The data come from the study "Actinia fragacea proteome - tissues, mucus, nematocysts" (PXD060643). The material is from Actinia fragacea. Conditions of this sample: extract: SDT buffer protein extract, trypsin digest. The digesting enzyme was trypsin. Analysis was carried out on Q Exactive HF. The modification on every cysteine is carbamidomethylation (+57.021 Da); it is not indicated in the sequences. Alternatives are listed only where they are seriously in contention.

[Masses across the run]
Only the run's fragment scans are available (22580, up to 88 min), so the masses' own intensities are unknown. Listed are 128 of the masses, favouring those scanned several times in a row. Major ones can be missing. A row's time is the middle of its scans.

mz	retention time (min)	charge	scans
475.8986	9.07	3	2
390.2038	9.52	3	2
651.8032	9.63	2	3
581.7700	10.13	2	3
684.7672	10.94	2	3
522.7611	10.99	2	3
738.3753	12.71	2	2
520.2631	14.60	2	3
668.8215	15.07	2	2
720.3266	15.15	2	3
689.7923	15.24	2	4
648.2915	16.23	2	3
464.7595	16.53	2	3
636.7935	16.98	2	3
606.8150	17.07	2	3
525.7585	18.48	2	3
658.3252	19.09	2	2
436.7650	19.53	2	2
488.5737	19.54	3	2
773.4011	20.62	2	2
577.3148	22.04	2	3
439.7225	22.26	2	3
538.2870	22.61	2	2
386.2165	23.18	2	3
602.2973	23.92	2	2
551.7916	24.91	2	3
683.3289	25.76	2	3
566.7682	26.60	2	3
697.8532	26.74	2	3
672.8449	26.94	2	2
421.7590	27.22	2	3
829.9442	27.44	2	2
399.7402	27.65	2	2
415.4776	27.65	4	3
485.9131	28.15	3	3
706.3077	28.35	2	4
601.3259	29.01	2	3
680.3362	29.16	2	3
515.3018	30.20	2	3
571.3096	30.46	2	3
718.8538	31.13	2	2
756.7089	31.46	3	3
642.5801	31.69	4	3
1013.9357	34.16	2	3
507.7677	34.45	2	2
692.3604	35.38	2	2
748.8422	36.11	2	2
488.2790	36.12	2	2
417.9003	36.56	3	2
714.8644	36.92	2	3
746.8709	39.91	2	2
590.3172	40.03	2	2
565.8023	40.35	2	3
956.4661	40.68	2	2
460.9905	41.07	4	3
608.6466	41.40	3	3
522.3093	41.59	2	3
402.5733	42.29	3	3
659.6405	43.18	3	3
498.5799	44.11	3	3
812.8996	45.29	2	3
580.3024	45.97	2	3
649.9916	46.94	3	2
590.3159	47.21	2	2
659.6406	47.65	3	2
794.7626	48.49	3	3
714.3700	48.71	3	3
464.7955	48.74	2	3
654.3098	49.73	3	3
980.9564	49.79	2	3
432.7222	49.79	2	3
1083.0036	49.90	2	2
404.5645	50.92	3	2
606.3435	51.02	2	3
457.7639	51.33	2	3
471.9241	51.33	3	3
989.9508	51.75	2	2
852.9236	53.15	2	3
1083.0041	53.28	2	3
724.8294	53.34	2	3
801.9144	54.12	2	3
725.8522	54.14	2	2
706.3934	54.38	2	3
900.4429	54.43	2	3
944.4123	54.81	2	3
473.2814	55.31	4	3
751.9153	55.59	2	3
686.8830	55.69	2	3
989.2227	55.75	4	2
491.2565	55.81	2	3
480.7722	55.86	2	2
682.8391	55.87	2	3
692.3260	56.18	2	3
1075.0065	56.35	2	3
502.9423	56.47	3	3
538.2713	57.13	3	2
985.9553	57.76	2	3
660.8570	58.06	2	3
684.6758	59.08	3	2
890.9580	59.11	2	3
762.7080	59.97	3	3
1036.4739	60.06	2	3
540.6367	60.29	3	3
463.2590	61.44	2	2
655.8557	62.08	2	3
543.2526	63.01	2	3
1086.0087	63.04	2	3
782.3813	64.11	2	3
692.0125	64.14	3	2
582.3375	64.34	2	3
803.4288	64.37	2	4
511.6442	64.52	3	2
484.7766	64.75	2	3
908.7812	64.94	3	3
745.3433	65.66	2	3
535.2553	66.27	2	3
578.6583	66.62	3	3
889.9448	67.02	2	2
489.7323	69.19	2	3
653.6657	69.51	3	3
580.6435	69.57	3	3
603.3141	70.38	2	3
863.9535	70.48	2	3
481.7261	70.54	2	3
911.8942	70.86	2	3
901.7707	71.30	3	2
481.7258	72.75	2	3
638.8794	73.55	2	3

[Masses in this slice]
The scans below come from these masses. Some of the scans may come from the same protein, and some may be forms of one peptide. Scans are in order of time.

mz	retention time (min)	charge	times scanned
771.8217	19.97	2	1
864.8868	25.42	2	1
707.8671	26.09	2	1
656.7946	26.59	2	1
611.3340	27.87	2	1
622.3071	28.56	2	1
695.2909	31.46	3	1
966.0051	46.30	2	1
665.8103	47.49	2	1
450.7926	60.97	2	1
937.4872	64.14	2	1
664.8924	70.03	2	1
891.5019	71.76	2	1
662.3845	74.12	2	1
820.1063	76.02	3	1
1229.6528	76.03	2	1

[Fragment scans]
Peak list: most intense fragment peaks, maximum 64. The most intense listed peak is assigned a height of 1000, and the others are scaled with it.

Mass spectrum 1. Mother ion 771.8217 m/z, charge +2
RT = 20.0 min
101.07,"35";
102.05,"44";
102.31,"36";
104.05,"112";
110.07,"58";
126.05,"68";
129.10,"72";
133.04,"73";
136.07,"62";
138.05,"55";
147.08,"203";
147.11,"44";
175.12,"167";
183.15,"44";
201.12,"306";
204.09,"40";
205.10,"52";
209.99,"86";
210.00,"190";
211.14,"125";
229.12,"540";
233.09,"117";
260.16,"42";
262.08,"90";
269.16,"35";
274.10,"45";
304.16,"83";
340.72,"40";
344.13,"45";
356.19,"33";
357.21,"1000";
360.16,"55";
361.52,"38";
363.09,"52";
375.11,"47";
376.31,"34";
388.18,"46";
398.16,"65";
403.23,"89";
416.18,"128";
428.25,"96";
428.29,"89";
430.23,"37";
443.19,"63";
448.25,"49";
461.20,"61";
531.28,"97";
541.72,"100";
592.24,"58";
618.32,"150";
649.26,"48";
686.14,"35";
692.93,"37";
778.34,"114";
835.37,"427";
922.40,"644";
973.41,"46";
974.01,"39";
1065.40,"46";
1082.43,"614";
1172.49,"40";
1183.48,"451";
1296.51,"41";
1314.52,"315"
Interpretation: VEMTCSGCSGAVER - 99%
Source protein: Copper transport protein ATOX1 (LOC116308773, A0A6P8J5W7, Actinia tenebrosa)
Fragment ions:
101.07,"35" [?];
102.05,"44" [imm. E];
102.31,"36" [?];
104.05,"112" [imm. M];
110.07,"58" [?];
126.05,"68" [?];
129.10,"72" [?];
133.04,"73" [imm. C(cam)];
136.07,"62" [?];
138.05,"55" [?];
147.08,"203" [?];
147.11,"44" [?];
175.12,"167" [y1];
183.15,"44" [?];
201.12,"306" [a2];
204.09,"40" [?];
205.10,"52" [int(MT-CO)];
209.99,"86" [?];
210.00,"190" [?];
211.14,"125" [?];
229.12,"540" [b2];
233.09,"117" [int(MT)];
260.16,"42" [?];
262.08,"90" [int(TC)];
269.16,"35" [?];
274.10,"45" [?];
304.16,"83" [y2];
340.72,"40" [?];
344.13,"45" [?];
356.19,"33" [?];
357.21,"1000" [?];
360.16,"55" [b3];
361.52,"38" [?];
363.09,"52" [?];
375.11,"47" [?];
376.31,"34" [?];
388.18,"46" [?];
398.16,"65" [?];
403.23,"89" [y3];
416.18,"128" [?];
428.25,"96" [?];
428.29,"89" [?];
430.23,"37" [?];
443.19,"63" [b4-H2O];
448.25,"49" [?];
461.20,"61" [b4];
531.28,"97" [y5];
541.72,"100" [y10(2+)];
592.24,"58" [y11(2+)];
618.32,"150" [y6];
649.26,"48" [?];
686.14,"35" [?];
692.93,"37" [?];
778.34,"114" [y7];
835.37,"427" [y8];
922.40,"644" [y9];
973.41,"46" [?];
974.01,"39" [?];
1065.40,"46" [y10-NH3];
1082.43,"614" [y10];
1172.49,"40" [?];
1183.48,"451" [y11];
1296.51,"41" [y12-H2O];
1314.52,"315" [y12]

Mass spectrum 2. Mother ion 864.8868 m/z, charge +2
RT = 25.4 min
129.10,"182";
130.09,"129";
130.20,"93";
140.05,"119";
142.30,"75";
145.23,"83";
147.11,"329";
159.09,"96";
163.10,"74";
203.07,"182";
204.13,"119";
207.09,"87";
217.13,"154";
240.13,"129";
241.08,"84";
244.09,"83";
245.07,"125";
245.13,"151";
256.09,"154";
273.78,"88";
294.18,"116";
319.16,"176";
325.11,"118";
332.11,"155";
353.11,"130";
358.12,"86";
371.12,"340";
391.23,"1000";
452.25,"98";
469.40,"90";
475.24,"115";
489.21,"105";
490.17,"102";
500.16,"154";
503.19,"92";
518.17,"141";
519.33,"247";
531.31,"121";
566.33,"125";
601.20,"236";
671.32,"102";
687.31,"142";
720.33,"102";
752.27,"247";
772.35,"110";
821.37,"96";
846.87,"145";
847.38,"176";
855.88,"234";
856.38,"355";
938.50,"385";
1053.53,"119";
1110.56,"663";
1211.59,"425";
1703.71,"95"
Interpretation: EGSDETGDGSFQKPFK - 99%
Source protein: Asparagine--tRNA ligase, cytoplasmic (LOC116293898, A0A6P8HQ84, Actinia tenebrosa)
Fragment ions:
129.10,"182" [y1-H2O];
130.09,"129" [y1-NH3];
130.20,"93" [?];
140.05,"119" [?];
142.30,"75" [?];
145.23,"83" [?];
147.11,"329" [y1];
159.09,"96" [?];
163.10,"74" [?];
203.07,"182" [int(SD)];
204.13,"119" [?];
207.09,"87" [?];
217.13,"154" [int(PF-CO)];
240.13,"129" [?];
241.08,"84" [?];
244.09,"83" [?];
245.07,"125" [int(DE)];
245.13,"151" [int(PF)];
256.09,"154" [b3-H2O];
273.78,"88" [?];
294.18,"116" [y2];
319.16,"176" [?];
325.11,"118" [?];
332.11,"155" [int(SDE)];
353.11,"130" [?];
358.12,"86" [?];
371.12,"340" [b4-H2O];
391.23,"1000" [y3];
452.25,"98" [?];
469.40,"90" [?];
475.24,"115" [?];
489.21,"105" [?];
490.17,"102" [a5];
500.16,"154" [b5-H2O];
503.19,"92" [?];
518.17,"141" [b5];
519.33,"247" [y4];
531.31,"121" [?];
566.33,"125" [?];
601.20,"236" [b6-H2O];
671.32,"102" [?];
687.31,"142" [?];
720.33,"102" [?];
752.27,"247" [?];
772.35,"110" [?];
821.37,"96" [?];
846.87,"145" [?];
847.38,"176" [?];
855.88,"234" [prec-H2O(2+)];
856.38,"355" [prec-NH3(2+)];
938.50,"385" [y8];
1053.53,"119" [y9];
1110.56,"663" [y10];
1211.59,"425" [y11];
1703.71,"95" [?]

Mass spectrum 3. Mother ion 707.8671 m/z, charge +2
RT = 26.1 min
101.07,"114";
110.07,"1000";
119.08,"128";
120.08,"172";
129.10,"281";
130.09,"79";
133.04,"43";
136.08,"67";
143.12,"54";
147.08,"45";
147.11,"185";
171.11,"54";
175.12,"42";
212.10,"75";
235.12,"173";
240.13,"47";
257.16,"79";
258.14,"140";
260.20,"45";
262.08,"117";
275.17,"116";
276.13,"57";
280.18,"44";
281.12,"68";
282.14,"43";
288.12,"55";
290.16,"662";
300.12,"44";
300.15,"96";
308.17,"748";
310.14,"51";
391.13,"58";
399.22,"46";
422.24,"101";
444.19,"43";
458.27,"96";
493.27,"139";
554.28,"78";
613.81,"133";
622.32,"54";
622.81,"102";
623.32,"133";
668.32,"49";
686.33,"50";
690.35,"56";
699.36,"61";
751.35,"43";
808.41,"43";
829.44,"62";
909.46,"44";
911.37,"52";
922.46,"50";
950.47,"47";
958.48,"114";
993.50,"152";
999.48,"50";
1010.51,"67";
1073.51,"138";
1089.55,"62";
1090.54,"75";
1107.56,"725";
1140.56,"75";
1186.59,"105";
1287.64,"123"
Interpretation: GIHPTTVSEAFQK - 99%
Source protein: T-complex protein 1 subunit delta (LOC116287567, A0A6P8HBP9, Actinia tenebrosa)
Fragment ions:
101.07,"114" [imm. Q];
110.07,"1000" [imm. H];
119.08,"128" [?];
120.08,"172" [imm. F];
129.10,"281" [y1-H2O];
130.09,"79" [y1-NH3];
133.04,"43" [?];
136.08,"67" [?];
143.12,"54" [a2];
147.08,"45" [?];
147.11,"185" [y1];
171.11,"54" [b2];
175.12,"42" [?];
212.10,"75" [?];
235.12,"173" [int(HP)];
240.13,"47" [?];
257.16,"79" [y2-H2O];
258.14,"140" [y2-NH3];
260.20,"45" [?];
262.08,"117" [?];
275.17,"116" [y2];
276.13,"57" [int(FQ)];
280.18,"44" [a3];
281.12,"68" [?];
282.14,"43" [int(PTT-H2O)];
288.12,"55" [int(SEA)];
290.16,"662" [b3-H2O];
300.12,"44" [?];
300.15,"96" [int(PTT)];
308.17,"748" [b3];
310.14,"51" [?];
391.13,"58" [?];
399.22,"46" [int(PTTV)];
422.24,"101" [y3];
444.19,"43" [?];
458.27,"96" [?];
493.27,"139" [y4];
554.28,"78" [y10(2+)];
613.81,"133" [y11-H2O(2+)];
622.32,"54" [y5];
622.81,"102" [y11(2+)];
623.32,"133" [y11(2+)+i];
668.32,"49" [?];
686.33,"50" [?];
690.35,"56" [?];
699.36,"61" [?];
751.35,"43" [?];
808.41,"43" [y7];
829.44,"62" [?];
909.46,"44" [y8];
911.37,"52" [?];
922.46,"50" [b9];
950.47,"47" [?];
958.48,"114" [?];
993.50,"152" [b10];
999.48,"50" [?];
1010.51,"67" [y9];
1073.51,"138" [?];
1089.55,"62" [y10-H2O];
1090.54,"75" [y10-NH3];
1107.56,"725" [y10];
1140.56,"75" [b11];
1186.59,"105" [?];
1287.64,"123" [?]

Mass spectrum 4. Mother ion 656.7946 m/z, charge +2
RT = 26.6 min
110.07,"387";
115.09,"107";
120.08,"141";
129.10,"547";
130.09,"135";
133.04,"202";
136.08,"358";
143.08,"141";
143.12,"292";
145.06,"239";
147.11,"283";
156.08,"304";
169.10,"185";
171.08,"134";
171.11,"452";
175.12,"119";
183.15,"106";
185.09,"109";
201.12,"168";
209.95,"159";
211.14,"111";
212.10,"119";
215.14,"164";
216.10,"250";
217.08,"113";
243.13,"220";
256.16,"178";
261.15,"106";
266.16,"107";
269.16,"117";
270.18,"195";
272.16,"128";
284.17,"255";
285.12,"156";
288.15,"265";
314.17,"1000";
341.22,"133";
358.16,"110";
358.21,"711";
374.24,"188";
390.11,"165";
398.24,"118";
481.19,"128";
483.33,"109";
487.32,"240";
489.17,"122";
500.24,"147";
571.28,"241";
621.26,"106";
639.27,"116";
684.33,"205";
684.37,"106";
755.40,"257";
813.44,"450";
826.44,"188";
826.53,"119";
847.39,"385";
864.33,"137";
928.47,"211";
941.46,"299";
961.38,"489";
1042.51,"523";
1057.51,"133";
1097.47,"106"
Interpretation: SGASYYGEQTLH - 99%
Source protein: Eukaryotic translation initiation factor 2A (LOC116291710, A0A6P8HG29, Actinia tenebrosa)
Fragment ions:
110.07,"387" [imm. H];
115.09,"107" [?];
120.08,"141" [?];
129.10,"547" [?];
130.09,"135" [?];
133.04,"202" [?];
136.08,"358" [imm. Y];
143.08,"141" [?];
143.12,"292" [?];
145.06,"239" [b2];
147.11,"283" [?];
156.08,"304" [y1];
169.10,"185" [?];
171.08,"134" [?];
171.11,"452" [?];
175.12,"119" [?];
183.15,"106" [?];
185.09,"109" [?];
201.12,"168" [?];
209.95,"159" [?];
211.14,"111" [?];
212.10,"119" [?];
215.14,"164" [?];
216.10,"250" [b3];
217.08,"113" [?];
243.13,"220" [?];
256.16,"178" [?];
261.15,"106" [?];
266.16,"107" [?];
269.16,"117" [y2];
270.18,"195" [?];
272.16,"128" [?];
284.17,"255" [?];
285.12,"156" [b4-H2O];
288.15,"265" [?];
314.17,"1000" [?];
341.22,"133" [?];
358.16,"110" [?];
358.21,"711" [?];
374.24,"188" [?];
390.11,"165" [?];
398.24,"118" [?];
481.19,"128" [?];
483.33,"109" [?];
487.32,"240" [?];
489.17,"122" [?];
500.24,"147" [?];
571.28,"241" [?];
621.26,"106" [?];
639.27,"116" [?];
684.33,"205" [y6];
684.37,"106" [?];
755.40,"257" [?];
813.44,"450" [?];
826.44,"188" [?];
826.53,"119" [?];
847.39,"385" [y7];
864.33,"137" [?];
928.47,"211" [?];
941.46,"299" [?];
961.38,"489" [?];
1042.51,"523" [?];
1057.51,"133" [?];
1097.47,"106" [y9]

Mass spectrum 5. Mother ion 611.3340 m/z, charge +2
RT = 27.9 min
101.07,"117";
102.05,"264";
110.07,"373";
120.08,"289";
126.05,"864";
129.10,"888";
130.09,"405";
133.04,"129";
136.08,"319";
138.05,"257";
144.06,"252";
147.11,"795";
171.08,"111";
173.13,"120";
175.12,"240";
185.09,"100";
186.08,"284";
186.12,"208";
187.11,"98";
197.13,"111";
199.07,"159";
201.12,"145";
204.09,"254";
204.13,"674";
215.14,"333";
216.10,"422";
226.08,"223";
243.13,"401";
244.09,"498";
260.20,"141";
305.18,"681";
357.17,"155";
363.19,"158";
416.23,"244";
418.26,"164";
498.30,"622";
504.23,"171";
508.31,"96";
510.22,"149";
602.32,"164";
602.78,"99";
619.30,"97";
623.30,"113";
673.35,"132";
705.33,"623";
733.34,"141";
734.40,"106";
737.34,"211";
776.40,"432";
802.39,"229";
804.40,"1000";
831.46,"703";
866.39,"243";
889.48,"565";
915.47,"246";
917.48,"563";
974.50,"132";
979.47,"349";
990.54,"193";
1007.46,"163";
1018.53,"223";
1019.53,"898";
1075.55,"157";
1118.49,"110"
Interpretation: RNEFTGVLTGK - 99%
Source protein: Glutamate dehydrogenase (LOC116301251, A0A6P8IH17, Actinia tenebrosa)
Fragment ions:
101.07,"117" [?];
102.05,"264" [imm. E];
110.07,"373" [?];
120.08,"289" [imm. F];
126.05,"864" [?];
129.10,"888" [y1-H2O];
130.09,"405" [y1-NH3];
133.04,"129" [?];
136.08,"319" [?];
138.05,"257" [?];
144.06,"252" [?];
147.11,"795" [y1];
171.08,"111" [?];
173.13,"120" [?];
175.12,"240" [?];
185.09,"100" [?];
186.08,"284" [?];
186.12,"208" [y2-H2O];
187.11,"98" [y2-NH3];
197.13,"111" [?];
199.07,"159" [?];
201.12,"145" [?];
204.09,"254" [?];
204.13,"674" [y2];
215.14,"333" [?];
216.10,"422" [?];
226.08,"223" [?];
243.13,"401" [?];
244.09,"498" [?];
260.20,"141" [?];
305.18,"681" [y3];
357.17,"155" [?];
363.19,"158" [?];
416.23,"244" [?];
418.26,"164" [y4];
498.30,"622" [?];
504.23,"171" [?];
508.31,"96" [?];
510.22,"149" [?];
602.32,"164" [prec-H2O(2+)];
602.78,"99" [?];
619.30,"97" [?];
623.30,"113" [?];
673.35,"132" [?];
705.33,"623" [b6];
733.34,"141" [?];
734.40,"106" [?];
737.34,"211" [?];
776.40,"432" [a7];
802.39,"229" [?];
804.40,"1000" [b7];
831.46,"703" [?];
866.39,"243" [?];
889.48,"565" [a8];
915.47,"246" [?];
917.48,"563" [b8];
974.50,"132" [?];
979.47,"349" [?];
990.54,"193" [a9];
1007.46,"163" [?];
1018.53,"223" [b9];
1019.53,"898" [?];
1075.55,"157" [b10];
1118.49,"110" [?]

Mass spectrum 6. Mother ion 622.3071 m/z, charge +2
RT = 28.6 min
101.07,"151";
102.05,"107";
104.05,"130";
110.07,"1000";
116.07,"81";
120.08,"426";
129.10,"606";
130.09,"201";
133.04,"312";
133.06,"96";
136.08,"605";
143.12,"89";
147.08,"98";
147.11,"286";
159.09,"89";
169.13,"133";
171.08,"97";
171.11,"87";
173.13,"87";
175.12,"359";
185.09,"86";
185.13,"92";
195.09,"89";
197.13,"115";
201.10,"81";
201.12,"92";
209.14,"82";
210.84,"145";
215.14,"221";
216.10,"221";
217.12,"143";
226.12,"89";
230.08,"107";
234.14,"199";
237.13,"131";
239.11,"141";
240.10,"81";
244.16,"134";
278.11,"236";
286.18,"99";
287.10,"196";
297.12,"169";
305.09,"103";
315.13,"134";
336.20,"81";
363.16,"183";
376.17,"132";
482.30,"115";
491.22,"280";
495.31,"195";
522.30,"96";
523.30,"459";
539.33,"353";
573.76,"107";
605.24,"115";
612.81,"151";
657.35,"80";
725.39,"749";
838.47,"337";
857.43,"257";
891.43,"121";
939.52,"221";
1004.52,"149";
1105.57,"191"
Interpretation: SGCTLGEGPPLR - 99%
Source protein: RNA helicase (LOC116293511, A0A6P8HW39, Actinia tenebrosa)
Fragment ions:
101.07,"151" [?];
102.05,"107" [imm. E];
104.05,"130" [?];
110.07,"1000" [?];
116.07,"81" [?];
120.08,"426" [?];
129.10,"606" [?];
130.09,"201" [?];
133.04,"312" [imm. C(cam)];
133.06,"96" [?];
136.08,"605" [?];
143.12,"89" [?];
147.08,"98" [?];
147.11,"286" [?];
159.09,"89" [?];
169.13,"133" [?];
171.08,"97" [?];
171.11,"87" [?];
173.13,"87" [?];
175.12,"359" [y1];
185.09,"86" [?];
185.13,"92" [?];
195.09,"89" [?];
197.13,"115" [?];
201.10,"81" [?];
201.12,"92" [?];
209.14,"82" [?];
210.84,"145" [?];
215.14,"221" [?];
216.10,"221" [?];
217.12,"143" [?];
226.12,"89" [?];
230.08,"107" [?];
234.14,"199" [?];
237.13,"131" [?];
239.11,"141" [?];
240.10,"81" [?];
244.16,"134" [?];
278.11,"236" [?];
286.18,"99" [?];
287.10,"196" [?];
297.12,"169" [?];
305.09,"103" [b3];
315.13,"134" [?];
336.20,"81" [?];
363.16,"183" [?];
376.17,"132" [?];
482.30,"115" [y4];
491.22,"280" [?];
495.31,"195" [?];
522.30,"96" [y5-NH3];
523.30,"459" [?];
539.33,"353" [y5];
573.76,"107" [?];
605.24,"115" [?];
612.81,"151" [?];
657.35,"80" [?];
725.39,"749" [y7];
838.47,"337" [y8];
857.43,"257" [?];
891.43,"121" [?];
939.52,"221" [y9];
1004.52,"149" [?];
1105.57,"191" [?]

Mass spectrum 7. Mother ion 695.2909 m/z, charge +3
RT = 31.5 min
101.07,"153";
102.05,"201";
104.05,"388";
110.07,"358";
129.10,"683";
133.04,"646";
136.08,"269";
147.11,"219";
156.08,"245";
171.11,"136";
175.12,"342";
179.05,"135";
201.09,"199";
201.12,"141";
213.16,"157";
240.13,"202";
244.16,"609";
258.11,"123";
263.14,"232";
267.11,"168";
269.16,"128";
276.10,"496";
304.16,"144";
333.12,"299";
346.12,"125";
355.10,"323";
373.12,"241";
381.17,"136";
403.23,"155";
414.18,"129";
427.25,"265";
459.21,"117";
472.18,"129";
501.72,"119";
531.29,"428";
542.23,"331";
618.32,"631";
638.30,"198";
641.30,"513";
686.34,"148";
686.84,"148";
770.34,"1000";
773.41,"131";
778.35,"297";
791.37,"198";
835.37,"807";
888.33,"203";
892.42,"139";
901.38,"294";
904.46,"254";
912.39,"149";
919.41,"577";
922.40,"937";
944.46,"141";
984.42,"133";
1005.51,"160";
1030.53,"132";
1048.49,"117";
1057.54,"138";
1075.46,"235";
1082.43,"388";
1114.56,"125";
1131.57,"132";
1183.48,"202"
Against scan 1, the neutral mass is about 541.22 Da heavier. Shared peaks include scan 1's y3, y5, y6, y7, y8, y9, y10 and y11. Moved by the same mass: scan 1's b2 to 770.34 (b6 here), b3 to 901.38 (b7 here).
Interpretation: HEFQVEMTCSGCSGAVER - 99%
Source protein: Copper transport protein ATOX1 (LOC116308773, A0A6P8J5W7, Actinia tenebrosa)
Fragment ions:
101.07,"153" [imm. Q];
102.05,"201" [imm. E];
104.05,"388" [imm. M];
110.07,"358" [imm. H];
129.10,"683" [?];
133.04,"646" [imm. C(cam)];
136.08,"269" [?];
147.11,"219" [?];
156.08,"245" [?];
171.11,"136" [int(AV)];
175.12,"342" [y1];
179.05,"135" [?];
201.09,"199" [?];
201.12,"141" [?];
213.16,"157" [?];
240.13,"202" [?];
244.16,"609" [?];
258.11,"123" [?];
263.14,"232" [?];
267.11,"168" [b2];
269.16,"128" [?];
276.10,"496" [?];
304.16,"144" [y2];
333.12,"299" [?];
346.12,"125" [?];
355.10,"323" [?];
373.12,"241" [?];
381.17,"136" [?];
403.23,"155" [y3];
414.18,"129" [b3];
427.25,"265" [?];
459.21,"117" [?];
472.18,"129" [?];
501.72,"119" [b8(2+)];
531.29,"428" [y5];
542.23,"331" [b4];
618.32,"631" [y6];
638.30,"198" [?];
641.30,"513" [b5];
686.34,"148" [?];
686.84,"148" [?];
770.34,"1000" [b6];
773.41,"131" [?];
778.35,"297" [y7];
791.37,"198" [?];
835.37,"807" [y8];
888.33,"203" [?];
892.42,"139" [?];
901.38,"294" [b7];
904.46,"254" [?];
912.39,"149" [?];
919.41,"577" [?];
922.40,"937" [y9];
944.46,"141" [?];
984.42,"133" [b8-H2O];
1005.51,"160" [?];
1030.53,"132" [?];
1048.49,"117" [?];
1057.54,"138" [?];
1075.46,"235" [?];
1082.43,"388" [y10];
1114.56,"125" [?];
1131.57,"132" [?];
1183.48,"202" [y11]

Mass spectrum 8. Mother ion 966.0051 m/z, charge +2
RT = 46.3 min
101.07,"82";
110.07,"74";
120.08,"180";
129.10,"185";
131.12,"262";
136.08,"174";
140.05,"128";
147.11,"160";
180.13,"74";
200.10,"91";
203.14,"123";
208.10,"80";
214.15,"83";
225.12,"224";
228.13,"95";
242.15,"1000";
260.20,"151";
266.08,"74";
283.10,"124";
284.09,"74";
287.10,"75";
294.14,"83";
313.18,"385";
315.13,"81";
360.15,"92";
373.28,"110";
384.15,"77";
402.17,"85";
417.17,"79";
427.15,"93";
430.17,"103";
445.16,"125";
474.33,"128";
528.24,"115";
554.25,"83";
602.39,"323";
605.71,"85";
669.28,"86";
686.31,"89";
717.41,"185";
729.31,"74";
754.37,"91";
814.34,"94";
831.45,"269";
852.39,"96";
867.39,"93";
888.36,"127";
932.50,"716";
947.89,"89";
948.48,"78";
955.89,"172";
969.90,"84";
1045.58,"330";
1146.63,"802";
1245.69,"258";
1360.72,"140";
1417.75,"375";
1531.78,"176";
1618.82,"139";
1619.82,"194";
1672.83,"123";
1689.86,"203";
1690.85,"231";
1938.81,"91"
Interpretation: IQASNGDVTITNDGATILK - 99%
Source protein: T-complex protein 1 subunit delta (LOC116287567, A0A6P8HBP9, Actinia tenebrosa)
Fragment ions:
101.07,"82" [imm. Q];
110.07,"74" [?];
120.08,"180" [?];
129.10,"185" [y1-H2O];
131.12,"262" [?];
136.08,"174" [?];
140.05,"128" [?];
147.11,"160" [y1];
180.13,"74" [?];
200.10,"91" [int(QA)];
203.14,"123" [?];
208.10,"80" [?];
214.15,"83" [a2];
225.12,"224" [b2-NH3];
228.13,"95" [?];
242.15,"1000" [b2];
260.20,"151" [y2];
266.08,"74" [?];
283.10,"124" [?];
284.09,"74" [?];
287.10,"75" [int(NGD)];
294.14,"83" [?];
313.18,"385" [b3];
315.13,"81" [?];
360.15,"92" [?];
373.28,"110" [y3];
384.15,"77" [?];
402.17,"85" [?];
417.17,"79" [?];
427.15,"93" [?];
430.17,"103" [?];
445.16,"125" [?];
474.33,"128" [y4];
528.24,"115" [?];
554.25,"83" [b6-NH3];
602.39,"323" [y6];
605.71,"85" [?];
669.28,"86" [b7-NH3];
686.31,"89" [b7];
717.41,"185" [y7];
729.31,"74" [?];
754.37,"91" [?];
814.34,"94" [?];
831.45,"269" [y8];
852.39,"96" [?];
867.39,"93" [?];
888.36,"127" [?];
932.50,"716" [y9];
947.89,"89" [?];
948.48,"78" [?];
955.89,"172" [?];
969.90,"84" [?];
1045.58,"330" [y10];
1146.63,"802" [y11];
1245.69,"258" [y12];
1360.72,"140" [y13];
1417.75,"375" [y14];
1531.78,"176" [y15];
1618.82,"139" [y16];
1619.82,"194" [y16+i];
1672.83,"123" [y17-NH3];
1689.86,"203" [y17];
1690.85,"231" [y17+i];
1938.81,"91" [?]

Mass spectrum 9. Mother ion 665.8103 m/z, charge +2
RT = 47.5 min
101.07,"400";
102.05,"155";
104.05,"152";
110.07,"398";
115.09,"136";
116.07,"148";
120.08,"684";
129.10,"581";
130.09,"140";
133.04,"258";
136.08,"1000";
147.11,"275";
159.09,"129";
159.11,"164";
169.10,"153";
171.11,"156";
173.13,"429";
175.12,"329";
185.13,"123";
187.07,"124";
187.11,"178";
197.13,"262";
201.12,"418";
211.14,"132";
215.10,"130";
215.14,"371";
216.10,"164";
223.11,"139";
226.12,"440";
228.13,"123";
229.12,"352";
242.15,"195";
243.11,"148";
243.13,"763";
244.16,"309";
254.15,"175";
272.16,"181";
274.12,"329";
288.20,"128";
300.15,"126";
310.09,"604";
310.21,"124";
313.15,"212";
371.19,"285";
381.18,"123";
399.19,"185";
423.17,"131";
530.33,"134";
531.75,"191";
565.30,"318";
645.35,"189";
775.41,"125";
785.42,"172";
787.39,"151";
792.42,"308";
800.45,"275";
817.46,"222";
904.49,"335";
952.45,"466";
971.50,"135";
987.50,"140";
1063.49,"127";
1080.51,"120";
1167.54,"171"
Interpretation: YSQCFDELIR - 99%
Source protein: Uncharacterized protein LOC116290098 (LOC116290098, A0A6P8HD00, Actinia tenebrosa)
Fragment ions:
101.07,"400" [imm. Q];
102.05,"155" [imm. E];
104.05,"152" [?];
110.07,"398" [?];
115.09,"136" [?];
116.07,"148" [?];
120.08,"684" [imm. F];
129.10,"581" [?];
130.09,"140" [?];
133.04,"258" [imm. C(cam)];
136.08,"1000" [imm. Y];
147.11,"275" [?];
159.09,"129" [?];
159.11,"164" [?];
169.10,"153" [?];
171.11,"156" [?];
173.13,"429" [?];
175.12,"329" [y1];
185.13,"123" [?];
187.07,"124" [?];
187.11,"178" [?];
197.13,"262" [?];
201.12,"418" [?];
211.14,"132" [?];
215.10,"130" [?];
215.14,"371" [?];
216.10,"164" [?];
223.11,"139" [a2];
226.12,"440" [?];
228.13,"123" [?];
229.12,"352" [?];
242.15,"195" [?];
243.11,"148" [?];
243.13,"763" [?];
244.16,"309" [?];
254.15,"175" [?];
272.16,"181" [?];
274.12,"329" [?];
288.20,"128" [y2];
300.15,"126" [?];
310.09,"604" [?];
310.21,"124" [?];
313.15,"212" [?];
371.19,"285" [?];
381.18,"123" [?];
399.19,"185" [?];
423.17,"131" [?];
530.33,"134" [y4];
531.75,"191" [y8-H2O(2+)];
565.30,"318" [?];
645.35,"189" [y5];
775.41,"125" [?];
785.42,"172" [?];
787.39,"151" [?];
792.42,"308" [y6];
800.45,"275" [?];
817.46,"222" [?];
904.49,"335" [?];
952.45,"466" [y7];
971.50,"135" [?];
987.50,"140" [?];
1063.49,"127" [y8-NH3];
1080.51,"120" [y8];
1167.54,"171" [y9]

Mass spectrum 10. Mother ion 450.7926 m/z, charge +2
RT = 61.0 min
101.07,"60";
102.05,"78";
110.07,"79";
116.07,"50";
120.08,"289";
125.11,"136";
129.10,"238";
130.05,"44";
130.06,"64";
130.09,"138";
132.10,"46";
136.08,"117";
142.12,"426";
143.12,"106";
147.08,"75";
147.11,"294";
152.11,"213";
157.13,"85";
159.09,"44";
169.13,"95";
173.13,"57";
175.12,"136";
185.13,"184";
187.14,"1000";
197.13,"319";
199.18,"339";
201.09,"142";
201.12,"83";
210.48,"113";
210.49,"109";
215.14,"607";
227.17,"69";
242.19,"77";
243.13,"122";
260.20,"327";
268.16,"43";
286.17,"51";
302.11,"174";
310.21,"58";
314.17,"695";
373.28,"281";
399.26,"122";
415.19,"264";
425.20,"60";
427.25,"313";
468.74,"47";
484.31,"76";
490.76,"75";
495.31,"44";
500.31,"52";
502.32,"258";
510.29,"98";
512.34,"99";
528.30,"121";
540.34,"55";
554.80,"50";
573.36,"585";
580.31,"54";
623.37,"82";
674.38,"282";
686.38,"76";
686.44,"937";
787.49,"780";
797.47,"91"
Interpretation: LTLAELLK - 99%
Source protein: Dynein heavy chain 8, axonemal-like (LOC116295803, A0A6P8HT80, Actinia tenebrosa)
Fragment ions:
101.07,"60" [?];
102.05,"78" [imm. E];
110.07,"79" [?];
116.07,"50" [?];
120.08,"289" [?];
125.11,"136" [?];
129.10,"238" [y1-H2O];
130.05,"44" [?];
130.06,"64" [?];
130.09,"138" [y1-NH3];
132.10,"46" [?];
136.08,"117" [?];
142.12,"426" [?];
143.12,"106" [?];
147.08,"75" [?];
147.11,"294" [y1];
152.11,"213" [?];
157.13,"85" [int(LA-CO)];
159.09,"44" [?];
169.13,"95" [?];
173.13,"57" [?];
175.12,"136" [?];
185.13,"184" [int(LA)];
187.14,"1000" [a2];
197.13,"319" [b2-H2O];
199.18,"339" [int(LL-CO)];
201.09,"142" [int(AE)];
201.12,"83" [?];
210.48,"113" [?];
210.49,"109" [?];
215.14,"607" [b2];
227.17,"69" [int(LL)];
242.19,"77" [y2-H2O];
243.13,"122" [int(EL)];
260.20,"327" [y2];
268.16,"43" [int(TLA-H2O)];
286.17,"51" [int(TLA)];
302.11,"174" [?];
310.21,"58" [b3-H2O];
314.17,"695" [int(LAE)];
373.28,"281" [y3];
399.26,"122" [b4];
415.19,"264" [?];
425.20,"60" [?];
427.25,"313" [int(LAEL)];
468.74,"47" [?];
484.31,"76" [y4-H2O];
490.76,"75" [?];
495.31,"44" [?];
500.31,"52" [a5];
502.32,"258" [y4];
510.29,"98" [b5-H2O];
512.34,"99" [?];
528.30,"121" [b5];
540.34,"55" [?];
554.80,"50" [?];
573.36,"585" [y5];
580.31,"54" [?];
623.37,"82" [b6-H2O];
674.38,"282" [?];
686.38,"76" [?];
686.44,"937" [y6];
787.49,"780" [y7];
797.47,"91" [?]

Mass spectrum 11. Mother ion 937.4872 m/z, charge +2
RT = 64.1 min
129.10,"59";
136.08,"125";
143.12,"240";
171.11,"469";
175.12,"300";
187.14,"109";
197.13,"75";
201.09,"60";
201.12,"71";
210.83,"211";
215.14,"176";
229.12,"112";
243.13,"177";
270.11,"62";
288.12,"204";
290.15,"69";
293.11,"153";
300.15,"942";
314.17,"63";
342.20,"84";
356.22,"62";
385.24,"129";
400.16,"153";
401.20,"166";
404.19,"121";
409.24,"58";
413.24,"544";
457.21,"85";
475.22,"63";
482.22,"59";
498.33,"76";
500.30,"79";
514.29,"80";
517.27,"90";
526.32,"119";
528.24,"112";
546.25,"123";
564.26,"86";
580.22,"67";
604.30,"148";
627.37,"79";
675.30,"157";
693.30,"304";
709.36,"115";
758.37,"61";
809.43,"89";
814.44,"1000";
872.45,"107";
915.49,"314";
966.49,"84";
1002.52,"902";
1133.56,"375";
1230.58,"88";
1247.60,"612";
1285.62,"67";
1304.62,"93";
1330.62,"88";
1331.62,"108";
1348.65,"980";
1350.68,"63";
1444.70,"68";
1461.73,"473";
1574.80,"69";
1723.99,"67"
Interpretation: AVEILTNMSTPLSLNDR - 99%
Source protein: T-complex protein 1 subunit delta (LOC116287567, A0A6P8HBP9, Actinia tenebrosa)
Fragment ions:
129.10,"59" [?];
136.08,"125" [?];
143.12,"240" [a2];
171.11,"469" [b2];
175.12,"300" [y1];
187.14,"109" [int(LT-CO)];
197.13,"75" [int(LT-H2O)];
201.09,"60" [?];
201.12,"71" [int(LS)];
210.83,"211" [?];
215.14,"176" [int(LT)];
229.12,"112" [int(VE)];
243.13,"177" [int(EI)];
270.11,"62" [?];
288.12,"204" [?];
290.15,"69" [y2];
293.11,"153" [?];
300.15,"942" [b3];
314.17,"63" [?];
342.20,"84" [int(VEI)];
356.22,"62" [int(EIL)];
385.24,"129" [a4];
400.16,"153" [?];
401.20,"166" [?];
404.19,"121" [y3];
409.24,"58" [?];
413.24,"544" [b4];
457.21,"85" [?];
475.22,"63" [?];
482.22,"59" [?];
498.33,"76" [a5];
500.30,"79" [?];
514.29,"80" [?];
517.27,"90" [y4];
526.32,"119" [b5];
528.24,"112" [?];
546.25,"123" [?];
564.26,"86" [?];
580.22,"67" [?];
604.30,"148" [y5];
627.37,"79" [b6];
675.30,"157" [?];
693.30,"304" [?];
709.36,"115" [?];
758.37,"61" [?];
809.43,"89" [?];
814.44,"1000" [y7];
872.45,"107" [b8];
915.49,"314" [y8];
966.49,"84" [?];
1002.52,"902" [y9];
1133.56,"375" [y10];
1230.58,"88" [y11-NH3];
1247.60,"612" [y11];
1285.62,"67" [?];
1304.62,"93" [?];
1330.62,"88" [?];
1331.62,"108" [y12-NH3];
1348.65,"980" [y12];
1350.68,"63" [?];
1444.70,"68" [y13-NH3];
1461.73,"473" [y13];
1574.80,"69" [?];
1723.99,"67" [?]

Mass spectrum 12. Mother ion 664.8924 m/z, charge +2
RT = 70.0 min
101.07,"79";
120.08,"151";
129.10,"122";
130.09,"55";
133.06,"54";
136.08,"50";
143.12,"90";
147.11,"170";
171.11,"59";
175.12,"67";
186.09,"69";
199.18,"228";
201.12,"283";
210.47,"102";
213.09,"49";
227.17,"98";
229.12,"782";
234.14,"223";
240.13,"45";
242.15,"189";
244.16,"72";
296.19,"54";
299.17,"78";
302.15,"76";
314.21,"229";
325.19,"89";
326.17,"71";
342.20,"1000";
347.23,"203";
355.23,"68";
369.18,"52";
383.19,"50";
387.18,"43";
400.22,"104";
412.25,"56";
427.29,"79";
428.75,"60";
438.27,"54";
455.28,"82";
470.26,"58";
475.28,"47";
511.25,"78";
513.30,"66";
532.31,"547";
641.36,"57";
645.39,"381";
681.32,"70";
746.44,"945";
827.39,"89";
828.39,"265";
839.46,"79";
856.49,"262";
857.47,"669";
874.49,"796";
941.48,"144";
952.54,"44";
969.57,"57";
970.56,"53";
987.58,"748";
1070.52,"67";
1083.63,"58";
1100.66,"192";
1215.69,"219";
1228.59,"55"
Interpretation: IDIIQTLGQLSK - 99%
Source protein: Dynein heavy chain 8, axonemal-like (LOC116295803, A0A6P8HT80, Actinia tenebrosa)
Fragment ions:
101.07,"79" [imm. Q];
120.08,"151" [?];
129.10,"122" [y1-H2O];
130.09,"55" [y1-NH3];
133.06,"54" [?];
136.08,"50" [?];
143.12,"90" [int(LG-CO)];
147.11,"170" [y1];
171.11,"59" [int(LG)];
175.12,"67" [?];
186.09,"69" [int(GQ)];
199.18,"228" [int(II-CO)];
201.12,"283" [a2];
210.47,"102" [?];
213.09,"49" [?];
227.17,"98" [int(II)];
229.12,"782" [b2];
234.14,"223" [y2];
240.13,"45" [?];
242.15,"189" [int(IQ)];
244.16,"72" [?];
296.19,"54" [?];
299.17,"78" [int(LGQ)];
302.15,"76" [?];
314.21,"229" [a3];
325.19,"89" [?];
326.17,"71" [?];
342.20,"1000" [b3];
347.23,"203" [y3];
355.23,"68" [int(IIQ)];
369.18,"52" [?];
383.19,"50" [?];
387.18,"43" [?];
400.22,"104" [int(QTLG)];
412.25,"56" [int(LGQL)];
427.29,"79" [a4];
428.75,"60" [y8-H2O(2+)];
438.27,"54" [?];
455.28,"82" [b4];
470.26,"58" [int(DIIQ)];
475.28,"47" [y4];
511.25,"78" [?];
513.30,"66" [?];
532.31,"547" [y5];
641.36,"57" [?];
645.39,"381" [y6];
681.32,"70" [?];
746.44,"945" [y7];
827.39,"89" [?];
828.39,"265" [?];
839.46,"79" [?];
856.49,"262" [y8-H2O];
857.47,"669" [y8-NH3];
874.49,"796" [y8];
941.48,"144" [?];
952.54,"44" [?];
969.57,"57" [y9-H2O];
970.56,"53" [y9-NH3];
987.58,"748" [y9];
1070.52,"67" [?];
1083.63,"58" [y10-NH3];
1100.66,"192" [y10];
1215.69,"219" [y11];
1228.59,"55" [?]

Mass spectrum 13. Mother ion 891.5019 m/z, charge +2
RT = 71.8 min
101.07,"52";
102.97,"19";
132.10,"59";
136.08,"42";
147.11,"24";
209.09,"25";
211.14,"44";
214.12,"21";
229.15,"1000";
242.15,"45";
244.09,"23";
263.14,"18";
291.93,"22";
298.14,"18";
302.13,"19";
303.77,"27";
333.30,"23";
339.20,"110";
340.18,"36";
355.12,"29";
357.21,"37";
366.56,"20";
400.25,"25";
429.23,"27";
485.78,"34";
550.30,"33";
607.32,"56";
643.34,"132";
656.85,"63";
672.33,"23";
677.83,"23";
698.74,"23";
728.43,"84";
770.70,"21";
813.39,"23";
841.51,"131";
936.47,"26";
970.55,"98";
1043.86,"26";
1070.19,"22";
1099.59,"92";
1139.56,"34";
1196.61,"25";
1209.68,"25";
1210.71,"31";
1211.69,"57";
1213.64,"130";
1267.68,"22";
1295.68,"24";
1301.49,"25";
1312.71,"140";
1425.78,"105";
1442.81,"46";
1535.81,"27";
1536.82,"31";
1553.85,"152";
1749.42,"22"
Interpretation: KGTITNILEENVLQPL - 99%
Source protein: T-complex protein 1 subunit delta (LOC116287567, A0A6P8HBP9, Actinia tenebrosa)
Fragment ions:
101.07,"52" [imm. Q];
102.97,"19" [?];
132.10,"59" [y1];
136.08,"42" [?];
147.11,"24" [?];
209.09,"25" [?];
211.14,"44" [y2-H2O];
214.12,"21" [int(NV)];
229.15,"1000" [y2];
242.15,"45" [int(LQ)];
244.09,"23" [int(EN)];
263.14,"18" [?];
291.93,"22" [?];
298.14,"18" [?];
302.13,"19" [?];
303.77,"27" [?];
333.30,"23" [?];
339.20,"110" [y3-H2O];
340.18,"36" [y3-NH3];
355.12,"29" [?];
357.21,"37" [y3];
366.56,"20" [?];
400.25,"25" [b4];
429.23,"27" [?];
485.78,"34" [b9(2+)];
550.30,"33" [b10(2+)];
607.32,"56" [b11(2+)];
643.34,"132" [?];
656.85,"63" [b12(2+)];
672.33,"23" [?];
677.83,"23" [?];
698.74,"23" [?];
728.43,"84" [b7];
770.70,"21" [?];
813.39,"23" [?];
841.51,"131" [b8];
936.47,"26" [?];
970.55,"98" [b9];
1043.86,"26" [?];
1070.19,"22" [?];
1099.59,"92" [b10];
1139.56,"34" [?];
1196.61,"25" [b11-NH3];
1209.68,"25" [?];
1210.71,"31" [?];
1211.69,"57" [?];
1213.64,"130" [b11];
1267.68,"22" [?];
1295.68,"24" [b12-NH3];
1301.49,"25" [?];
1312.71,"140" [b12];
1425.78,"105" [b13];
1442.81,"46" [?];
1535.81,"27" [b14-H2O];
1536.82,"31" [b14-NH3];
1553.85,"152" [b14];
1749.42,"22" [?]

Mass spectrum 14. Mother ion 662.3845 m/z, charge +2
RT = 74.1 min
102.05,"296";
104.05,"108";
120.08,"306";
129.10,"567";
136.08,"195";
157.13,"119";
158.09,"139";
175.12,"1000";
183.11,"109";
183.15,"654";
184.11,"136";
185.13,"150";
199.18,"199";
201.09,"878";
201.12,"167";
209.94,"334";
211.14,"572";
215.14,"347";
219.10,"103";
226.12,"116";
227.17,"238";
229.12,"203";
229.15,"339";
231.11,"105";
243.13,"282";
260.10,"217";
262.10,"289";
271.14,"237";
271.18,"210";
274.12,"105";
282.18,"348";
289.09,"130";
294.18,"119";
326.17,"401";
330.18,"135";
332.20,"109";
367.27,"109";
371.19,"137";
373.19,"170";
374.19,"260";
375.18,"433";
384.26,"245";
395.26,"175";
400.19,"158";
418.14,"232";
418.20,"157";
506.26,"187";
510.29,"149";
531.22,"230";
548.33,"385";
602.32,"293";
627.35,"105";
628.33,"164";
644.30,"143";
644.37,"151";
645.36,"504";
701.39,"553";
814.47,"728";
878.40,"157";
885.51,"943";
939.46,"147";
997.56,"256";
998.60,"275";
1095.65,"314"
Interpretation: IDPLALVQAVER - 99%
Source protein: E3 ubiquitin-protein ligase (LOC116298237, A0A6P8I4T3, Actinia tenebrosa)
Fragment ions:
102.05,"296" [imm. E];
104.05,"108" [?];
120.08,"306" [?];
129.10,"567" [?];
136.08,"195" [?];
157.13,"119" [?];
158.09,"139" [y1-NH3];
175.12,"1000" [y1];
183.11,"109" [?];
183.15,"654" [?];
184.11,"136" [?];
185.13,"150" [?];
199.18,"199" [?];
201.09,"878" [?];
201.12,"167" [a2];
209.94,"334" [?];
211.14,"572" [?];
215.14,"347" [?];
219.10,"103" [?];
226.12,"116" [?];
227.17,"238" [?];
229.12,"203" [b2];
229.15,"339" [?];
231.11,"105" [?];
243.13,"282" [?];
260.10,"217" [?];
262.10,"289" [?];
271.14,"237" [?];
271.18,"210" [?];
274.12,"105" [?];
282.18,"348" [int(PLA)];
289.09,"130" [?];
294.18,"119" [?];
326.17,"401" [b3];
330.18,"135" [?];
332.20,"109" [?];
367.27,"109" [?];
371.19,"137" [?];
373.19,"170" [?];
374.19,"260" [?];
375.18,"433" [?];
384.26,"245" [?];
395.26,"175" [int(PLAL)];
400.19,"158" [?];
418.14,"232" [?];
418.20,"157" [?];
506.26,"187" [?];
510.29,"149" [b5];
531.22,"230" [?];
548.33,"385" [y10(2+)];
602.32,"293" [y5];
627.35,"105" [?];
628.33,"164" [?];
644.30,"143" [?];
644.37,"151" [?];
645.36,"504" [?];
701.39,"553" [y6];
814.47,"728" [y7];
878.40,"157" [?];
885.51,"943" [y8];
939.46,"147" [?];
997.56,"256" [?];
998.60,"275" [y9];
1095.65,"314" [y10]

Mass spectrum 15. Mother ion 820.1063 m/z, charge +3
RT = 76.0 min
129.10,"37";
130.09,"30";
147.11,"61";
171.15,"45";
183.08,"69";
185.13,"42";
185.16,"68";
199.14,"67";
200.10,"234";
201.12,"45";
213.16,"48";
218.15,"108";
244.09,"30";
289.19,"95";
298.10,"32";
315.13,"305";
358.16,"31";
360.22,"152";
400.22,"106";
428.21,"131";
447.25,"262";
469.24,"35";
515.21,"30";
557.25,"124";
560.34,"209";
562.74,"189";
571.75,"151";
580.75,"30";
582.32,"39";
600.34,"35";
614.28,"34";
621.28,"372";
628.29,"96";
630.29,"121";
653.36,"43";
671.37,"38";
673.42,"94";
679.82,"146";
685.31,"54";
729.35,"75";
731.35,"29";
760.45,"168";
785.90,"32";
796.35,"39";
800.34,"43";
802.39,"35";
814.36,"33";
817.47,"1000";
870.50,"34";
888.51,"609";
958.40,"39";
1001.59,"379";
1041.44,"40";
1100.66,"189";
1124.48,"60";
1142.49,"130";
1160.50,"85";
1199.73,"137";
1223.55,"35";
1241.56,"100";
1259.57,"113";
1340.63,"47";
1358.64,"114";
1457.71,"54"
Interpretation: AQDIEAGDGTTTVVVIAGSLLSAAAK - 99%
Source protein: T-complex protein 1 subunit delta (LOC116287567, A0A6P8HBP9, Actinia tenebrosa)
Fragment ions:
129.10,"37" [y1-H2O];
130.09,"30" [y1-NH3];
147.11,"61" [y1];
171.15,"45" [int(VV-CO)];
183.08,"69" [b2-NH3];
185.13,"42" [int(IA)];
185.16,"68" [int(VI-CO)];
199.14,"67" [int(VV)];
200.10,"234" [b2];
201.12,"45" [y2-NH3];
213.16,"48" [int(VI)];
218.15,"108" [y2];
244.09,"30" [int(QD)];
289.19,"95" [y3];
298.10,"32" [b3-NH3];
315.13,"305" [b3];
358.16,"31" [int(DIE)];
360.22,"152" [y4];
400.22,"106" [a4];
428.21,"131" [b4];
447.25,"262" [y5];
469.24,"35" [?];
515.21,"30" [?];
557.25,"124" [b5];
560.34,"209" [y6];
562.74,"189" [?];
571.75,"151" [?];
580.75,"30" [?];
582.32,"39" [?];
600.34,"35" [?];
614.28,"34" [?];
621.28,"372" [?];
628.29,"96" [b6];
630.29,"121" [?];
653.36,"43" [?];
671.37,"38" [?];
673.42,"94" [y7];
679.82,"146" [?];
685.31,"54" [b7];
729.35,"75" [?];
731.35,"29" [?];
760.45,"168" [y8];
785.90,"32" [?];
796.35,"39" [?];
800.34,"43" [b8];
802.39,"35" [?];
814.36,"33" [?];
817.47,"1000" [y9];
870.50,"34" [y10-H2O];
888.51,"609" [y10];
958.40,"39" [b10];
1001.59,"379" [y11];
1041.44,"40" [b11-H2O];
1100.66,"189" [y12];
1124.48,"60" [?];
1142.49,"130" [b12-H2O];
1160.50,"85" [b12];
1199.73,"137" [y13];
1223.55,"35" [?];
1241.56,"100" [b13-H2O];
1259.57,"113" [b13];
1340.63,"47" [b14-H2O];
1358.64,"114" [b14];
1457.71,"54" [b15]

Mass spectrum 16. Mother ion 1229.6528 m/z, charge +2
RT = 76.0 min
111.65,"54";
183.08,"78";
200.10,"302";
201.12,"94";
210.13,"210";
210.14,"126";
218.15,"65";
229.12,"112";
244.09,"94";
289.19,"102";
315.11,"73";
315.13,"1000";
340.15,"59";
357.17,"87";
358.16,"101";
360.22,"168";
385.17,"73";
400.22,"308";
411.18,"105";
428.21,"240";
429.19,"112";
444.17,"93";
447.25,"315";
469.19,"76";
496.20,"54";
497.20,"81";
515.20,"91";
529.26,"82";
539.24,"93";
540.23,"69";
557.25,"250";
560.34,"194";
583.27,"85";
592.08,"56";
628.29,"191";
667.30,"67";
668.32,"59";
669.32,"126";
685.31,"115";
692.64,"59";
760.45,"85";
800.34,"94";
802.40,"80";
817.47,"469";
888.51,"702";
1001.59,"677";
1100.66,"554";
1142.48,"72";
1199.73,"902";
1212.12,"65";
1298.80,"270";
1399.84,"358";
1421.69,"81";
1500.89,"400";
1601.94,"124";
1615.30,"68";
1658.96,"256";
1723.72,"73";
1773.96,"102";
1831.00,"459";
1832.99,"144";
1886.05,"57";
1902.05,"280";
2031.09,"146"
Same neutral mass as scan 15, at another charge and at about the same time. Recurring here: scan 15's y5, y6, y8, y9, y10, y11, y12 and y13.
Interpretation: AQDIEAGDGTTTVVVIAGSLLSAAAK - 99%
Source protein: T-complex protein 1 subunit delta (LOC116287567, A0A6P8HBP9, Actinia tenebrosa)
Fragment ions:
111.65,"54" [?];
183.08,"78" [b2-NH3];
200.10,"302" [b2];
201.12,"94" [y2-NH3];
210.13,"210" [?];
210.14,"126" [?];
218.15,"65" [y2];
229.12,"112" [int(DI)];
244.09,"94" [int(QD)];
289.19,"102" [y3];
315.11,"73" [?];
315.13,"1000" [b3];
340.15,"59" [int(DIE-H2O)];
357.17,"87" [int(QDI)];
358.16,"101" [int(DIE)];
360.22,"168" [y4];
385.17,"73" [?];
400.22,"308" [a4];
411.18,"105" [b4-NH3];
428.21,"240" [b4];
429.19,"112" [int(DIEA)];
444.17,"93" [?];
447.25,"315" [y5];
469.19,"76" [?];
496.20,"54" [?];
497.20,"81" [?];
515.20,"91" [?];
529.26,"82" [a5];
539.24,"93" [b5-H2O];
540.23,"69" [b5-NH3];
557.25,"250" [b5];
560.34,"194" [y6];
583.27,"85" [?];
592.08,"56" [?];
628.29,"191" [b6];
667.30,"67" [b7-H2O];
668.32,"59" [?];
669.32,"126" [?];
685.31,"115" [b7];
692.64,"59" [?];
760.45,"85" [y8];
800.34,"94" [b8];
802.40,"80" [?];
817.47,"469" [y9];
888.51,"702" [y10];
1001.59,"677" [y11];
1100.66,"554" [y12];
1142.48,"72" [b12-H2O];
1199.73,"902" [y13];
1212.12,"65" [?];
1298.80,"270" [y14];
1399.84,"358" [y15];
1421.69,"81" [?];
1500.89,"400" [y16];
1601.94,"124" [y17];
1615.30,"68" [?];
1658.96,"256" [y18];
1723.72,"73" [?];
1773.96,"102" [?];
1831.00,"459" [y20];
1832.99,"144" [?];
1886.05,"57" [?];
1902.05,"280" [y21];
2031.09,"146" [y22]

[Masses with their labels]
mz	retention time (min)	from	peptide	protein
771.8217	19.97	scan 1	VEMTCSGCSGAVER	Copper transport protein ATOX1 (A0A6P8J5W7)
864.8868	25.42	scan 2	EGSDETGDGSFQKPFK	Asparagine--tRNA ligase, cytoplasmic (A0A6P8HQ84)
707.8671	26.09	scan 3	GIHPTTVSEAFQK	T-complex protein 1 subunit delta (A0A6P8HBP9)
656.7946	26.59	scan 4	SGASYYGEQTLH	Eukaryotic translation initiation factor 2A (A0A6P8HG29)
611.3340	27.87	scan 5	RNEFTGVLTGK	Glutamate dehydrogenase (A0A6P8IH17)
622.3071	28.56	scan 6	SGCTLGEGPPLR	RNA helicase (A0A6P8HW39)
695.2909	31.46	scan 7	HEFQVEMTCSGCSGAVER	Copper transport protein ATOX1 (A0A6P8J5W7)
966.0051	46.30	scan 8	IQASNGDVTITNDGATILK	T-complex protein 1 subunit delta (A0A6P8HBP9)
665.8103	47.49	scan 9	YSQCFDELIR	Uncharacterized protein LOC116290098 (A0A6P8HD00)
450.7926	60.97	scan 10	LTLAELLK	Dynein heavy chain 8, axonemal-like (A0A6P8HT80)
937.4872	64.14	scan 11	AVEILTNMSTPLSLNDR	T-complex protein 1 subunit delta (A0A6P8HBP9)
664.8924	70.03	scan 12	IDIIQTLGQLSK	Dynein heavy chain 8, axonemal-like (A0A6P8HT80)
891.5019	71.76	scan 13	KGTITNILEENVLQPL	T-complex protein 1 subunit delta (A0A6P8HBP9)
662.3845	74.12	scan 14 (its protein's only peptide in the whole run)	IDPLALVQAVER	E3 ubiquitin-protein ligase (A0A6P8I4T3) (rests on one peptide)
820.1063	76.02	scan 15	AQDIEAGDGTTTVVVIAGSLLSAAAK	T-complex protein 1 subunit delta (A0A6P8HBP9)
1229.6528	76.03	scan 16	AQDIEAGDGTTTVVVIAGSLLSAAAK	T-complex protein 1 subunit delta (A0A6P8HBP9)

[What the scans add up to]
- Scans 1 and 7: 2 peptides of Copper transport protein ATOX1 (LOC116308773, A0A6P8J5W7, Actinia tenebrosa). These scans cover residues 5-22 of its 70 residues.
- Scans 3, 8, 11, 13, 15 and 16: 5 peptides of T-complex protein 1 subunit delta (LOC116287567, A0A6P8HBP9, Actinia tenebrosa). These scans cover residues 58-76, 94-119, 124-136, 141-157 and 495-510 of its 537 residues.
- Scans 10 and 12: 2 peptides of Dynein heavy chain 8, axonemal-like (LOC116295803, A0A6P8HT80, Actinia tenebrosa). These scans cover residues 528-539 and 4061-4068 of its 5227 residues.